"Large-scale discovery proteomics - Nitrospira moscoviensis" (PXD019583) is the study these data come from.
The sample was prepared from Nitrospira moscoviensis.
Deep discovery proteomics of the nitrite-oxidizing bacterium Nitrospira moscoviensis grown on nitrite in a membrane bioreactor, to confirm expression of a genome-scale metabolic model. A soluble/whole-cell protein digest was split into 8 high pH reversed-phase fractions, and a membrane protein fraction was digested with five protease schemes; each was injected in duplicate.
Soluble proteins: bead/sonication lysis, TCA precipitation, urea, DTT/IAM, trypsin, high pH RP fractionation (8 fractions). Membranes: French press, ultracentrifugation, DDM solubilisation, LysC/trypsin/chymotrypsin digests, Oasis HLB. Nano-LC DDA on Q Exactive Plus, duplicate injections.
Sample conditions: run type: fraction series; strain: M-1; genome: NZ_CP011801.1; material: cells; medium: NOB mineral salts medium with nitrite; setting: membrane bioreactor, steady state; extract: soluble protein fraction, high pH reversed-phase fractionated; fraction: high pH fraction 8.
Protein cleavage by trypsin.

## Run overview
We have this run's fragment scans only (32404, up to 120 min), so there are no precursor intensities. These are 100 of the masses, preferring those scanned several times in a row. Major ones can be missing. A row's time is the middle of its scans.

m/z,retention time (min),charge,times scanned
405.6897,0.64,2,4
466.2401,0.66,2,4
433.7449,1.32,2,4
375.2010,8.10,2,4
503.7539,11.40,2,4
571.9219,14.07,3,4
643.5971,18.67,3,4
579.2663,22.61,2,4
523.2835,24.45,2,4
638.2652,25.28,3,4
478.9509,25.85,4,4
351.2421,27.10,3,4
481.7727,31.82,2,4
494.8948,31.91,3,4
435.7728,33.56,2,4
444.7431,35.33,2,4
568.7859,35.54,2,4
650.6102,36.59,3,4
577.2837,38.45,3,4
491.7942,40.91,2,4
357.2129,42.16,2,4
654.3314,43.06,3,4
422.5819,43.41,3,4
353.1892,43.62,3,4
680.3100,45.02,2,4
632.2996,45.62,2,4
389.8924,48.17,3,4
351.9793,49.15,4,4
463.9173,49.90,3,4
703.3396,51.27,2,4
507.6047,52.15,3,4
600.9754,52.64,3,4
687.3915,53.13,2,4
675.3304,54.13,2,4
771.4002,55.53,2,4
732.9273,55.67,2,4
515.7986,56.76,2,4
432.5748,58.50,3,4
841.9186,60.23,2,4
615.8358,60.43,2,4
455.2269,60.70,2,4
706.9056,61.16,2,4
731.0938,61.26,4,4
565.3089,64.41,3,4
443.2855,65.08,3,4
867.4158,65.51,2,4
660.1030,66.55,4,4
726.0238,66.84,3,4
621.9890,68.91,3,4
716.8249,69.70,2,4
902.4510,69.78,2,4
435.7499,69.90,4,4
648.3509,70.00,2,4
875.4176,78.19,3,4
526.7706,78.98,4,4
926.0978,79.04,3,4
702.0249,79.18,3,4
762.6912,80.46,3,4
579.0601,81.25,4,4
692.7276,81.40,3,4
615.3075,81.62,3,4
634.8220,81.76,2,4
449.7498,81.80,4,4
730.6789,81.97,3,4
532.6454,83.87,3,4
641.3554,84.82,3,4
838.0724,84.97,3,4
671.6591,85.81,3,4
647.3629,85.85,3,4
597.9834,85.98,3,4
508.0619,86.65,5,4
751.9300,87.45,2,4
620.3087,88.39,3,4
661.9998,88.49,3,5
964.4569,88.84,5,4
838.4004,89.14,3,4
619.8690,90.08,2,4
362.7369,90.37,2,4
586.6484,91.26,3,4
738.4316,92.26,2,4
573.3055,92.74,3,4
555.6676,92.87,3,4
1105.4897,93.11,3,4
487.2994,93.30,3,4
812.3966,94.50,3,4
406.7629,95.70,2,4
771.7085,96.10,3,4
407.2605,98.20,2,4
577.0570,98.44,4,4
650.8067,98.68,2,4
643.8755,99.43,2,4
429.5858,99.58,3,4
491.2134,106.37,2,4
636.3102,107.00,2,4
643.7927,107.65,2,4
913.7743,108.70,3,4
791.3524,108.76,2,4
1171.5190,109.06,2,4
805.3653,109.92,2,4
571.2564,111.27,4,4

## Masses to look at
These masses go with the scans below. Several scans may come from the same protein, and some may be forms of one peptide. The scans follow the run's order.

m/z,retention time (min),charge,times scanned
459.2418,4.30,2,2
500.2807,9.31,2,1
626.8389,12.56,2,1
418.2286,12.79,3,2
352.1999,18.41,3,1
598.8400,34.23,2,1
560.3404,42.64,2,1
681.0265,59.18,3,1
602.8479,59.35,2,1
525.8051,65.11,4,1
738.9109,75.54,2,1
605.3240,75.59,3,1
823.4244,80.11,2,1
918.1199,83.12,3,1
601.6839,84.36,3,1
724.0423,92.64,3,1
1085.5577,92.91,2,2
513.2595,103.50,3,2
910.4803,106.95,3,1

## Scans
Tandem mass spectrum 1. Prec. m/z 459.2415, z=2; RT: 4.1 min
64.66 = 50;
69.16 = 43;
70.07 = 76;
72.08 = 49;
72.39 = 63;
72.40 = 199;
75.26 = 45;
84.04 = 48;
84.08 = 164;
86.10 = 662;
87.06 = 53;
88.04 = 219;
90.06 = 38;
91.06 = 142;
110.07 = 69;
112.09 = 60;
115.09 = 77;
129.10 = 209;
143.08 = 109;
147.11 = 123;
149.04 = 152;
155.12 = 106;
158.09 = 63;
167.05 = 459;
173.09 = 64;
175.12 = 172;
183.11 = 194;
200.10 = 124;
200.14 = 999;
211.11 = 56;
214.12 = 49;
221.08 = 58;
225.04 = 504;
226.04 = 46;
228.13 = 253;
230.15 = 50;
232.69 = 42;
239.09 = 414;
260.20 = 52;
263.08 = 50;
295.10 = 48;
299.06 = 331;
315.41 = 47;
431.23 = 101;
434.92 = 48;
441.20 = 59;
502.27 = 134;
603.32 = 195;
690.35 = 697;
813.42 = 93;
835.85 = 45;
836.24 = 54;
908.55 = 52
Top candidate: NLSTAQQR (confidence 0.99)
Assignments: 175.12 -> y1, 431.23 -> y3, 502.27 -> y4, 603.32 -> y5, 690.35 -> y6, 228.13 -> b2, 158.09 -> y1-17, 211.11 -> b2-17, 87.06 -> a1, 200.14 -> a2, 173.09 -> TA internal, 200.10 -> AQ internal, 84.04 -> Imm-Q-17, 86.10 -> Imm-L/I, 112.09 -> Imm-R-17

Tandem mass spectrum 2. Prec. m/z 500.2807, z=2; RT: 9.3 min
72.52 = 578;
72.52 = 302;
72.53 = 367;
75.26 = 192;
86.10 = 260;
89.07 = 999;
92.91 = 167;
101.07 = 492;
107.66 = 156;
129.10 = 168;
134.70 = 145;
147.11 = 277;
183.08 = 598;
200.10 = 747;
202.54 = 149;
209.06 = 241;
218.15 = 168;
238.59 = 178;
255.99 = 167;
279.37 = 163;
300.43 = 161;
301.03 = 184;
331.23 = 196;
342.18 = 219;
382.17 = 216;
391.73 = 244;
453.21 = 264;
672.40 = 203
Top candidate: AQQAQAALAK (confidence 0.99)
Assignments: 147.11 -> y1, 218.15 -> y2, 331.23 -> y3, 672.40 -> y7, 200.10 -> b2, 129.10 -> y1-18, 183.08 -> b2-17, 382.17 -> b4-17, 342.18 -> AQAA internal, 86.10 -> Imm-L/I, 101.07 -> Imm-Q

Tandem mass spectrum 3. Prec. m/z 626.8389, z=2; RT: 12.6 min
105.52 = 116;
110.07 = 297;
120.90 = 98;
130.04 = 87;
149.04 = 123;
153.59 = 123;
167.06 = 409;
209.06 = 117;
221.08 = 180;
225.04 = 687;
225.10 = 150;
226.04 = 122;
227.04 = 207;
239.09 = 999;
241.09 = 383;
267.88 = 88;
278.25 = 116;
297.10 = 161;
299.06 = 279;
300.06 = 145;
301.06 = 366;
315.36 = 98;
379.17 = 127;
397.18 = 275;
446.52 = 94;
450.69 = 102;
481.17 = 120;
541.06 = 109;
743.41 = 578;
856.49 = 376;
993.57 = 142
Top candidate: TASHIAQGQIAR (confidence 0.90)
Assignments: 743.41 -> y7, 856.49 -> y8, 993.57 -> y9, 397.18 -> b4, 379.17 -> b4-18, 110.07 -> Imm-H

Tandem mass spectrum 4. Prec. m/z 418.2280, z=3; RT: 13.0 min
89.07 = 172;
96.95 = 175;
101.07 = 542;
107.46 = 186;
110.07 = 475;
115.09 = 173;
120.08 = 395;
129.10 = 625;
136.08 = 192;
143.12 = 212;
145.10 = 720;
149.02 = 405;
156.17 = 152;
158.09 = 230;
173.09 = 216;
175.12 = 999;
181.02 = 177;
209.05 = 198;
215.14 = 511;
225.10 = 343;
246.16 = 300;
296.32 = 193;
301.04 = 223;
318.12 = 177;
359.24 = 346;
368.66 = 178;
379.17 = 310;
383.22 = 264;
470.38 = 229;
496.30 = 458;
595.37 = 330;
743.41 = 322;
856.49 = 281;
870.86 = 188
Top candidate: TASHIAQGQIAR (confidence 0.99)
Assignments: 175.12 -> y1, 246.16 -> y2, 359.24 -> y3, 743.41 -> y7, 173.09 -> b2, 158.09 -> y1-17, 379.17 -> b4-18, 145.10 -> a2, 101.07 -> Imm-Q, 110.07 -> Imm-H

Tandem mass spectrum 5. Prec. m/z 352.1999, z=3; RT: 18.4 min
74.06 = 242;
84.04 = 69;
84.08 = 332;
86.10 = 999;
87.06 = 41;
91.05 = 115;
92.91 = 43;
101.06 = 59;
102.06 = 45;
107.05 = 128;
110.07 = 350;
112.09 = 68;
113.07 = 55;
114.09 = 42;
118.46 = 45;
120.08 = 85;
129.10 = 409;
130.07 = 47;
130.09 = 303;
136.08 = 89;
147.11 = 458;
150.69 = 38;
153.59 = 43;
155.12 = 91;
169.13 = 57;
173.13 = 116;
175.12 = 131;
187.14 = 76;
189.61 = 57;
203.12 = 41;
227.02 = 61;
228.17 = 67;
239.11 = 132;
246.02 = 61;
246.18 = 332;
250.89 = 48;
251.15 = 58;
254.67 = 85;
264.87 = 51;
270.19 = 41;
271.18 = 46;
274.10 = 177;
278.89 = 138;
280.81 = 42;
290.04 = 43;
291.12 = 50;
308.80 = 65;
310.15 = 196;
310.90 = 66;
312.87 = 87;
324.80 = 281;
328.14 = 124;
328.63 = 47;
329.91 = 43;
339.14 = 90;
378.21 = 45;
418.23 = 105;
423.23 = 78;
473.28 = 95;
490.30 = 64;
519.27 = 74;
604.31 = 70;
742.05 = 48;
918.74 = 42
Top candidate: ATHLLTGDVK (confidence 0.99)
Assignments: 147.11 -> y1, 74.06 -> y1^2, 246.18 -> y2, 418.23 -> y4, 519.27 -> y5, 310.15 -> b3, 423.23 -> b4, 129.10 -> y1-18, 130.09 -> y1-17, 228.17 -> y2-18, 239.11 -> TH internal, 251.15 -> HL internal, 274.10 -> TGD internal, 84.08 -> Imm-K-17, 86.10 -> Imm-L/I, 110.07 -> Imm-H

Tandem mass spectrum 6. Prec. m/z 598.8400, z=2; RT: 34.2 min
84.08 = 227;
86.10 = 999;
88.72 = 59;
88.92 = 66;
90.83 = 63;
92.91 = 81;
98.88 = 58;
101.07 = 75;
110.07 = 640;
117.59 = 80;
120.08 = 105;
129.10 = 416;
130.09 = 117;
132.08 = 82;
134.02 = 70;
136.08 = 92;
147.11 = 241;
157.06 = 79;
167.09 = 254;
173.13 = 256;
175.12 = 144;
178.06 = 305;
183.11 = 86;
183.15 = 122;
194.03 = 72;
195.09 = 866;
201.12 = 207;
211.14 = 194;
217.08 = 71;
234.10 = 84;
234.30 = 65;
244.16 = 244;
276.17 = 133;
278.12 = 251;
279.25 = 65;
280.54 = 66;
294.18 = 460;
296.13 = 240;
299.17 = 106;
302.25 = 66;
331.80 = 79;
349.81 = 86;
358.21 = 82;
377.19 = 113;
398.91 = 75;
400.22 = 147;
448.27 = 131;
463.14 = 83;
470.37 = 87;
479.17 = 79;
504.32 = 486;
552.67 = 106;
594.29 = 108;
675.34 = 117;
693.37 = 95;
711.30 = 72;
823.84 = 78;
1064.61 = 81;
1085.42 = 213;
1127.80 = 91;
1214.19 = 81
Top candidate: GHTVQAVPIFK (confidence 0.99)
Assignments: 147.11 -> y1, 294.18 -> y2, 504.32 -> y4, 195.09 -> b2, 296.13 -> b3, 594.29 -> b6, 693.37 -> b7, 129.10 -> y1-18, 130.09 -> y1-17, 276.17 -> y2-18, 278.12 -> b3-18, 377.19 -> b4-18, 167.09 -> a2, 173.13 -> TV-28 internal, 183.11 -> TV-18 internal, 183.15 -> PI-28 internal, 201.12 -> TV internal, 211.14 -> PI internal, 299.17 -> VQA internal, 358.21 -> PIF internal, 400.22 -> TVQA internal, 84.08 -> Imm-K-17, 86.10 -> Imm-L/I, 101.07 -> Imm-Q, 110.07 -> Imm-H, 120.08 -> Imm-F

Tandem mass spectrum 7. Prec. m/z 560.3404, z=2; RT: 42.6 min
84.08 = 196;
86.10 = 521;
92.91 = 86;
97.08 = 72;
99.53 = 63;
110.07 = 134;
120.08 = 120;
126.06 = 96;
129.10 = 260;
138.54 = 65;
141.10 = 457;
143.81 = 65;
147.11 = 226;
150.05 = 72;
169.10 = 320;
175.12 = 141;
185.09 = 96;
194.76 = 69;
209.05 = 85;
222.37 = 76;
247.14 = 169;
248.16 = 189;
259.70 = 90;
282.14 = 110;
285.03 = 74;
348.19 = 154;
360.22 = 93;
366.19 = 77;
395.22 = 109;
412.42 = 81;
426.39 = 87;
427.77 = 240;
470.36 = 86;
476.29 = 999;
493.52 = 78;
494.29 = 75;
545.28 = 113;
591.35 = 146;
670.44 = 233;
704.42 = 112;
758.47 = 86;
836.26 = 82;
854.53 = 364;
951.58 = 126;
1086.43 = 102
Top candidate: PAPPSPLVITK (confidence 0.99)
Assignments: 147.11 -> y1, 248.16 -> y2, 854.53 -> y8, 427.77 -> y8^2, 951.58 -> y9, 476.29 -> y9^2, 169.10 -> b2, 129.10 -> y1-18, 141.10 -> a2, 185.09 -> PS internal, 282.14 -> PPS internal, 395.22 -> PSPL internal, 494.29 -> PSPLV internal, 591.35 -> PPSPLV internal, 84.08 -> Imm-K-17, 86.10 -> Imm-L/I

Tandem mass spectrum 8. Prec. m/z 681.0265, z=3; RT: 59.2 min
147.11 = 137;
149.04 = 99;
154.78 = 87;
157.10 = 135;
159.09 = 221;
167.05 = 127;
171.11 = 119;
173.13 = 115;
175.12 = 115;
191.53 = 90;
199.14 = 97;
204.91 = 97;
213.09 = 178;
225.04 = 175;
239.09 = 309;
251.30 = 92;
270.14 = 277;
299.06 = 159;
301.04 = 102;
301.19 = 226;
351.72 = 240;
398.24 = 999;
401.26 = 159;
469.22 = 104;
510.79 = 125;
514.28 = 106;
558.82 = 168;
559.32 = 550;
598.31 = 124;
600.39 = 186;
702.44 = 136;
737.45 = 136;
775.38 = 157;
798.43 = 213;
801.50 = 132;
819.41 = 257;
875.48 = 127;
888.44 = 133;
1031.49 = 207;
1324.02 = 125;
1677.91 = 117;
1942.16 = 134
Top candidate: GAQPTHLNPDLVSLAEPPGK (confidence 0.90)
Assignments: 147.11 -> y1, 301.19 -> y3, 398.24 -> y4, 598.31 -> y6, 798.43 -> y8, 819.41 -> b8, 1031.49 -> b10

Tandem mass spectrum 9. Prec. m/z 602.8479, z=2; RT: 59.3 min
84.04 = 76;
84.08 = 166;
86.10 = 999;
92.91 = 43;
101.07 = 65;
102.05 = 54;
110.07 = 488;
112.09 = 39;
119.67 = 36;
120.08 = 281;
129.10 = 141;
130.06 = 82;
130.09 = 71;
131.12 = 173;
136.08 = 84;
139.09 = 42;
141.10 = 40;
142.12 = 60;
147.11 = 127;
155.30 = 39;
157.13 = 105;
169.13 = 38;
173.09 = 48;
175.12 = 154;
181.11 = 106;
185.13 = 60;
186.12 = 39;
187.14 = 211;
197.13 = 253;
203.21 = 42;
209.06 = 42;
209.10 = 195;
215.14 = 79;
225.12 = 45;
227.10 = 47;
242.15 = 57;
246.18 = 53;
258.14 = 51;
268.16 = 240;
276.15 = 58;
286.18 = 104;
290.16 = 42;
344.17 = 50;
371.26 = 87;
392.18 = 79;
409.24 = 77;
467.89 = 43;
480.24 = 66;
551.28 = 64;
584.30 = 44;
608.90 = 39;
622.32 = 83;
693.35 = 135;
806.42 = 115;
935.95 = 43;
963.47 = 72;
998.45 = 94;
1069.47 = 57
Top candidate: ITAIIAAAGFEK (confidence 0.99)
Assignments: 147.11 -> y1, 276.15 -> y2, 480.24 -> y4, 551.28 -> y5, 622.32 -> y6, 693.35 -> y7, 806.42 -> y8, 215.14 -> b2, 286.18 -> b3, 129.10 -> y1-18, 130.09 -> y1-17, 258.14 -> y2-18, 197.13 -> b2-18, 268.16 -> b3-18, 187.14 -> a2, 157.13 -> AI-28 internal, 173.09 -> TA internal, 185.13 -> AI internal, 84.04 -> Imm-E-18, 84.08 -> Imm-K-17, 86.10 -> Imm-L/I, 102.05 -> Imm-E, 120.08 -> Imm-F

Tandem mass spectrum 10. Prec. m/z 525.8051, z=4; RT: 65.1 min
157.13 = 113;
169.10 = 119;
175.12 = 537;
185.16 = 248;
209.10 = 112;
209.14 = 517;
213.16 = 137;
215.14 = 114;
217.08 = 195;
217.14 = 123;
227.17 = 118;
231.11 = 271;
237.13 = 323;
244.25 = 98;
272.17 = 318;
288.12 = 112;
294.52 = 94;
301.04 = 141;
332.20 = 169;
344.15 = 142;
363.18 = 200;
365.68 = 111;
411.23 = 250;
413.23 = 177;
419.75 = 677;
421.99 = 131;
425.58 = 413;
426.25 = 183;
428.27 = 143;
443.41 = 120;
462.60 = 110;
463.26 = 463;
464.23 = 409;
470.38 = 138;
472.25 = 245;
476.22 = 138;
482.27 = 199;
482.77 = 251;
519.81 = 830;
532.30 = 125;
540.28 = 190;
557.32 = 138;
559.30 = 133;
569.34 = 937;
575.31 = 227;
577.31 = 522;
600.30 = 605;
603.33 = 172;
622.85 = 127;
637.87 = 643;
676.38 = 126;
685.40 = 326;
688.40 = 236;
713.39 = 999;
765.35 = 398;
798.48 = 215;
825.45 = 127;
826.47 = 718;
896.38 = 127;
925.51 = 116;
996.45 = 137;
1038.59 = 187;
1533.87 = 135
Top candidate: TRVDQLIHVLSPAIERPR (confidence 0.99)
Assignments: 175.12 -> y1, 272.17 -> y2, 428.27 -> y3, 557.32 -> y4, 419.75 -> y7^2, 925.51 -> y8, 463.26 -> y8^2, 1038.59 -> y9, 519.81 -> y9^2, 569.34 -> y10^2, 637.87 -> y11^2, 425.58 -> y11^3, 472.25 -> b4, 600.30 -> b5, 713.39 -> b6, 826.47 -> b7, 482.27 -> b8^2, 540.28 -> y4-17, 411.23 -> y7-17^2, 685.40 -> y12-18^2, 622.85 -> b11-18^2, 798.48 -> a7, 169.10 -> PA internal, 185.16 -> VL-28 internal, 209.14 -> HV-28 internal, 213.16 -> VL internal, 227.17 -> LI internal, 237.13 -> HV internal
Probably mixed in: AADEHGLAMVLTGMR (3+, m/z 524.59): 363.18 -> y3, 464.23 -> y4, 577.31 -> y5, 676.38 -> y6, 765.35 -> b8

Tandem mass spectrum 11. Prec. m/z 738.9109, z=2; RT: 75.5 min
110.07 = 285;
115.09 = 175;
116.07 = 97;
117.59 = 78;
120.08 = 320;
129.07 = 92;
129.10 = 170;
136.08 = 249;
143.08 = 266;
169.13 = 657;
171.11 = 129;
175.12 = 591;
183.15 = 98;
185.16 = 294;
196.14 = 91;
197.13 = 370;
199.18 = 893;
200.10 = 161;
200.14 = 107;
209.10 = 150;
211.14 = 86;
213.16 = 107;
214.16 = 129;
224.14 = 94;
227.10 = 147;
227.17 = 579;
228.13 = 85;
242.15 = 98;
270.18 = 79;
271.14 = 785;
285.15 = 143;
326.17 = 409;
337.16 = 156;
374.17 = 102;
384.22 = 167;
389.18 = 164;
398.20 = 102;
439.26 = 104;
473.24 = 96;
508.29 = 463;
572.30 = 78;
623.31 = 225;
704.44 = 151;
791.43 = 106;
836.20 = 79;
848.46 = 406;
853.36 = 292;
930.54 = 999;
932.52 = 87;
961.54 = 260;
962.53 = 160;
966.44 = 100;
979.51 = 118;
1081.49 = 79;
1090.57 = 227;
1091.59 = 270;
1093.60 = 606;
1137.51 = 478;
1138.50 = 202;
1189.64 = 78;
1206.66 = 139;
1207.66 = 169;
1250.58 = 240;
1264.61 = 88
Top candidate: AAQIYPEFVVIAR (confidence 0.99)
Assignments: 175.12 -> y1, 704.44 -> y6, 930.54 -> y8, 1093.60 -> y9, 143.08 -> b2, 271.14 -> b3, 384.22 -> b4, 115.09 -> a2, 374.17 -> PEF internal, 473.24 -> PEFV internal, 572.30 -> PEFVV internal, 120.08 -> Imm-F, 136.08 -> Imm-Y
Probably mixed in: LIIGNLDDDGYLR (2+, m/z 738.88): 227.17 -> b2, 508.29 -> y4, 623.31 -> y5, 853.36 -> y7, 1137.51 -> y10

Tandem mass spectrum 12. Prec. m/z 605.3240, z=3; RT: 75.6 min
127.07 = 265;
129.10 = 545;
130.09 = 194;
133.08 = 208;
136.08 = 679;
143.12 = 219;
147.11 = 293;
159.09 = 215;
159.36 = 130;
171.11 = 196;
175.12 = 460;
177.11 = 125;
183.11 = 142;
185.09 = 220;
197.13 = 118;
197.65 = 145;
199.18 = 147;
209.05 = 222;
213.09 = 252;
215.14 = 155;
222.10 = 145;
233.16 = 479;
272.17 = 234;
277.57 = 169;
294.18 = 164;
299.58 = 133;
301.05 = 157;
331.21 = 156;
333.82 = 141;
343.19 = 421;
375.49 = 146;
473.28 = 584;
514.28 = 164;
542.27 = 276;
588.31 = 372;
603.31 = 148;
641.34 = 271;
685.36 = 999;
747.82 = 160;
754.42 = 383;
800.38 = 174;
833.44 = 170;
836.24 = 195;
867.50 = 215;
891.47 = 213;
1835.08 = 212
Top candidate: FASHVVLLFDPDAAGVR (confidence 0.99)
Assignments: 175.12 -> y1, 331.21 -> y3, 473.28 -> y5, 588.31 -> y6, 685.36 -> y7, 343.19 -> y7^2, 800.38 -> y8, 542.27 -> b5, 641.34 -> b6, 754.42 -> b7, 867.50 -> b8, 514.28 -> a5

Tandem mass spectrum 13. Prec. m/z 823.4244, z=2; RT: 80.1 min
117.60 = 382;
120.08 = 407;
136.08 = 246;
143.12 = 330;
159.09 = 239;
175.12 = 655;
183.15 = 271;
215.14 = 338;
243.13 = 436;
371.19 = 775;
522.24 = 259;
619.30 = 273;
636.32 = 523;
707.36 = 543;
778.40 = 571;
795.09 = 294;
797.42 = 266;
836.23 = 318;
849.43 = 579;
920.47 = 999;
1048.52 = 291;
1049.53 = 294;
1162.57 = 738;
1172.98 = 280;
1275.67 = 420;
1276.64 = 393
Top candidate: LEQLNQAAAAWFQR (confidence 0.99)
Assignments: 175.12 -> y1, 636.32 -> y4, 707.36 -> y5, 778.40 -> y6, 849.43 -> y7, 920.47 -> y8, 1048.52 -> y9, 1162.57 -> y10, 1275.67 -> y11, 243.13 -> b2, 371.19 -> b3, 797.42 -> b7, 619.30 -> y4-17, 215.14 -> a2, 120.08 -> Imm-F, 159.09 -> Imm-W, 1049.53 -> y9+i

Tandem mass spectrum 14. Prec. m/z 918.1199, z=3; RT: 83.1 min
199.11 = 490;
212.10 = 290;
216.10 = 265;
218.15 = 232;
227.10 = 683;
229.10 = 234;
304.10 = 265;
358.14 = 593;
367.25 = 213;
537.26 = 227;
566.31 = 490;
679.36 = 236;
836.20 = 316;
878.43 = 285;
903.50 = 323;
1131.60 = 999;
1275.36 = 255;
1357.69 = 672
Top candidate: YGTIQDSIAASASQPEPMESVTVAVAK with an M+2 precursor (confidence 0.60)
Assignments: 218.15 -> y2, 903.50 -> y9, 1131.60 -> y11, 566.31 -> y11^2, 1357.69 -> y13, 679.36 -> y13^2, 878.43 -> b8, 199.11 -> PE-28 internal, 216.10 -> SQ internal, 227.10 -> PE internal, 229.10 -> PM internal, 358.14 -> EPM internal

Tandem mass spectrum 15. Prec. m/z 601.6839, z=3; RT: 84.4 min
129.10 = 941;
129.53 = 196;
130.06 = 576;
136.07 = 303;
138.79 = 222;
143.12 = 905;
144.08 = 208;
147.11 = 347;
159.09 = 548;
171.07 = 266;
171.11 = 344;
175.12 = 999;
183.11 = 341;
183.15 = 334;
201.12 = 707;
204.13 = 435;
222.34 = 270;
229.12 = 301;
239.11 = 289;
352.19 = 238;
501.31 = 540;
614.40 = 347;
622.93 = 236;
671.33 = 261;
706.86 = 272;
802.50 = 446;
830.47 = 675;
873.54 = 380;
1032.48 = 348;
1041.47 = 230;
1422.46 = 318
Top candidate: unidentified

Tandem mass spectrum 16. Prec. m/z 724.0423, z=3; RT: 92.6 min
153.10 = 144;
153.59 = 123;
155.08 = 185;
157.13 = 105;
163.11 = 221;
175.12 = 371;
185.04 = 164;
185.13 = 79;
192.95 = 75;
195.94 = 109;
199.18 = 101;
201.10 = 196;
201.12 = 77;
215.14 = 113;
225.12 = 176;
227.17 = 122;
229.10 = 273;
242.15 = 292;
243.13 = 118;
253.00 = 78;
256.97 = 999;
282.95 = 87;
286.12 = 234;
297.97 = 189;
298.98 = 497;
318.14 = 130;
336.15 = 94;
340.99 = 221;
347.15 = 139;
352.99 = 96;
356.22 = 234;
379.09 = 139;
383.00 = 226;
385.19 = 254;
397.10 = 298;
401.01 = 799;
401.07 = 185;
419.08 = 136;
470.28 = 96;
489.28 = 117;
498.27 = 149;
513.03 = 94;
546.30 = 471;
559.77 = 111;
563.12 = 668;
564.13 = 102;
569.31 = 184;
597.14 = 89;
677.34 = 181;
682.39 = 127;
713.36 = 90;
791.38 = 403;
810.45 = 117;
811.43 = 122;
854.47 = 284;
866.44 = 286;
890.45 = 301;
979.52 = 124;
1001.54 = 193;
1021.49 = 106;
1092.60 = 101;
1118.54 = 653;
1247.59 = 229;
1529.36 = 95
Top candidate: LQPGMVLAIEPMVNMGGSAVR (confidence 0.99)
Assignments: 175.12 -> y1, 489.28 -> y5, 546.30 -> y6, 677.34 -> y7, 791.38 -> y8, 890.45 -> y9, 1021.49 -> y10, 1118.54 -> y11, 559.77 -> y11^2, 1247.59 -> y12, 242.15 -> b2, 810.45 -> b8, 225.12 -> b2-17, 286.12 -> PGM internal, 385.19 -> PGMV internal, 498.27 -> PGMVL internal, 569.31 -> PGMVLA internal

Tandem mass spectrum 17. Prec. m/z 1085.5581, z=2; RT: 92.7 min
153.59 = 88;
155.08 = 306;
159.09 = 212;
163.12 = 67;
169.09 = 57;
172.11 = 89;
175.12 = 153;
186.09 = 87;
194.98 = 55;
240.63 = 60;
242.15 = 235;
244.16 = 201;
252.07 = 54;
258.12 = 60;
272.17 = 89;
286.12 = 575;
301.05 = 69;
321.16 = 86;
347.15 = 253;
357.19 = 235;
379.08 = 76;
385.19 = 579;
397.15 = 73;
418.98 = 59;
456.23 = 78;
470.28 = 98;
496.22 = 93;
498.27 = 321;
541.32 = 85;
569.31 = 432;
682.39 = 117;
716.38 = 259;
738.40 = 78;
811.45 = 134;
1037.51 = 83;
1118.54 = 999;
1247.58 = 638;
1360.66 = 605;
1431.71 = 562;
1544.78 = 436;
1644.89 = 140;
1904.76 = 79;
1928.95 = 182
The same neutral mass as scan 16, in a different charge state and at about the same time. Recurring here: scan 16's b2, y1, y11 and y12.
Top candidate: LQPGMVLAIEPMVNMGGSAVR (confidence 0.90)
Assignments: 175.12 -> y1, 1118.54 -> y11, 1247.58 -> y12, 1360.66 -> y13, 1431.71 -> y14, 1544.78 -> y15, 1928.95 -> y19, 242.15 -> b2, 155.08 -> PG internal, 286.12 -> PGM internal, 385.19 -> PGMV internal, 498.27 -> PGMVL internal, 569.31 -> PGMVLA internal

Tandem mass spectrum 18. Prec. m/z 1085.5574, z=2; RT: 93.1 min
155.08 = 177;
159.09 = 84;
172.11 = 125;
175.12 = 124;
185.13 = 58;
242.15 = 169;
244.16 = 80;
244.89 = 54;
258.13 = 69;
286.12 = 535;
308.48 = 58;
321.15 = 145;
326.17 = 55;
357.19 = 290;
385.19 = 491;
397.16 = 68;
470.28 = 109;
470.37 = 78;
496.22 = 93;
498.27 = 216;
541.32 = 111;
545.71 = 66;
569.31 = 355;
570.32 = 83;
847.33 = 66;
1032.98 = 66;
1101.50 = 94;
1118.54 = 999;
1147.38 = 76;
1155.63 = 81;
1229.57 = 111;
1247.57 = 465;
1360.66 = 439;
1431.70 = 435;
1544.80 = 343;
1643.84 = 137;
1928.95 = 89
The same precursor as scan 17 and at about the same time. The peaks in common include scan 17's b2, y1, y11, y12, y13, y14 and y15.
Top candidate: LQPGMVLAIEPMVNMGGSAVR (confidence 0.90)
Assignments: 175.12 -> y1, 1118.54 -> y11, 1247.57 -> y12, 1360.66 -> y13, 1431.70 -> y14, 1544.80 -> y15, 1643.84 -> y16, 242.15 -> b2, 1229.57 -> y12-18, 155.08 -> PG internal, 185.13 -> LA internal, 286.12 -> PGM internal, 385.19 -> PGMV internal, 498.27 -> PGMVL internal, 569.31 -> PGMVLA internal

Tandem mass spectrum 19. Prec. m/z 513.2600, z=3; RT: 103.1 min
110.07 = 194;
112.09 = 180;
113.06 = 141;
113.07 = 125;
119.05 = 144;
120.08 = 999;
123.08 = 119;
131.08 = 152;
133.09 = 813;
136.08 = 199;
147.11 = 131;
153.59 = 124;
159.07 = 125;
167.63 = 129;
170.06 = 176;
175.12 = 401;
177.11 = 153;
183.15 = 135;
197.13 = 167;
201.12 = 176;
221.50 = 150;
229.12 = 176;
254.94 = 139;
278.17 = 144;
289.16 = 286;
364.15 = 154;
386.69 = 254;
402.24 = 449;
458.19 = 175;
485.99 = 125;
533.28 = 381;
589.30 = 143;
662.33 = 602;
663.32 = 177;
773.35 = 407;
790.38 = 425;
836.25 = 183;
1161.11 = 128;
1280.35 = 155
Top candidate: ASFTDLIQEMINR (confidence 0.99)
Assignments: 175.12 -> y1, 289.16 -> y2, 402.24 -> y3, 533.28 -> y4, 662.33 -> y5, 790.38 -> y6, 159.07 -> b2, 773.35 -> y6-17, 386.69 -> y6-18^2, 131.08 -> a2, 201.12 -> DL-28 internal, 229.12 -> DL internal, 364.15 -> FTD internal, 112.09 -> Imm-R-17, 120.08 -> Imm-F

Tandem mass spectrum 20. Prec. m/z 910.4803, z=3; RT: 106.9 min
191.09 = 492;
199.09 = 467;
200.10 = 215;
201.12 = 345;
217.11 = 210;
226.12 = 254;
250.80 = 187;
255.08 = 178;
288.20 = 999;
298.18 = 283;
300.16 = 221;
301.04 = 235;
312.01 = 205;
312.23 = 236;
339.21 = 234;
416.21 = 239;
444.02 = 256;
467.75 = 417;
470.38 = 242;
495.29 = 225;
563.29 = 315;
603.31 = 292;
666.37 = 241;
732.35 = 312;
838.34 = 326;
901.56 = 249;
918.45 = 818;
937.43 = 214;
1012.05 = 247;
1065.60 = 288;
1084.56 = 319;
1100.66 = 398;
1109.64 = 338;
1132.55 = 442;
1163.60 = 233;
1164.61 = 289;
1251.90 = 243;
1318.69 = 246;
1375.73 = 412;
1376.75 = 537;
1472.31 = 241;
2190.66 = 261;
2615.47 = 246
Top candidate: FTPGQIVEAGTVLVALDVSVEEADLR with an M+1 precursor (confidence 0.60)
Assignments: 288.20 -> y2, 603.31 -> y5, 732.35 -> y6, 416.21 -> y7^2, 918.45 -> y8, 1132.55 -> y10, 300.16 -> VEA internal, 495.29 -> PGQIV internal

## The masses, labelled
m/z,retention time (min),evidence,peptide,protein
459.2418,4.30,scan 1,NLSTAQQR,Putative PIN domain protein (A0A0K2GF04)
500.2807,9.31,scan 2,AQQAQAALAK,"Putative RND efflux system, membrane fusion protein (A0A0K2G6B4)"
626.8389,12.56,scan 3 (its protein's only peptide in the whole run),TASHIAQGQIAR,tolQ (rests on one peptide)
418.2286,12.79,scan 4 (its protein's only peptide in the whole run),TASHIAQGQIAR,tolQ (rests on one peptide)
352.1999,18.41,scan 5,ATHLLTGDVK,Putative PIN domain protein (A0A0K2GF04)
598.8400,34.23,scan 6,GHTVQAVPIFK,pepM
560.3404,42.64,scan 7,PAPPSPLVITK,DUF155 domain-containing protein (A0A0K2GKD1)
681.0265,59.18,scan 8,GAQPTHLNPDLVSLAEPPGK,pepM
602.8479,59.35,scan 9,ITAIIAAAGFEK,pepM
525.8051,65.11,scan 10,TRVDQLIHVLSPAIERPR,DUF155 domain-containing protein (A0A0K2GKD1)
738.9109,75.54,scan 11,AAQIYPEFVVIAR,pepM
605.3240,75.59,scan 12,FASHVVLLFDPDAAGVR,dnaG
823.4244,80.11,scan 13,LEQLNQAAAAWFQR,dnaG
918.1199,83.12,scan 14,YGTIQDSIAASASQPEPMESVTVAVAK with an M+2 precursor (uncertain),"Putative RND efflux system, membrane fusion protein (A0A0K2G6B4), if the peptide is right"
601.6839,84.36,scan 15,unknown,-
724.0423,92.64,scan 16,LQPGMVLAIEPMVNMGGSAVR,map
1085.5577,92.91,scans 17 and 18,LQPGMVLAIEPMVNMGGSAVR,map
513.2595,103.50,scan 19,ASFTDLIQEMINR,pepM
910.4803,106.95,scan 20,FTPGQIVEAGTVLVALDVSVEEADLR with an M+1 precursor (uncertain),"Putative RND efflux system, membrane fusion protein (A0A0K2G6B4), if the peptide is right"

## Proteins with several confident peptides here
- Scans 1 and 5: 2 peptides of Putative PIN domain protein (NITMOv2_3141, A0A0K2GF04). These scans cover residues 46-53 and 97-106 of its 136 residues.
- Scans 6, 8, 9, 11 and 19: 5 peptides of Phosphoenolpyruvate mutase (pepM, A0A0K2G853). These scans cover residues 144-156, 296-307, 427-446 and 516-539 of its 559 residues.
- Scans 7 and 10: 2 peptides of DUF155 domain-containing protein (NITMOv2_4718, A0A0K2GKD1). These scans cover residues 2-12 and 126-143 of its 369 residues.
- Scans 12 and 13: 2 peptides of DNA primase (dnaG, A0A0K2G8I1). These scans cover residues 114-127 and 300-316 of its 606 residues.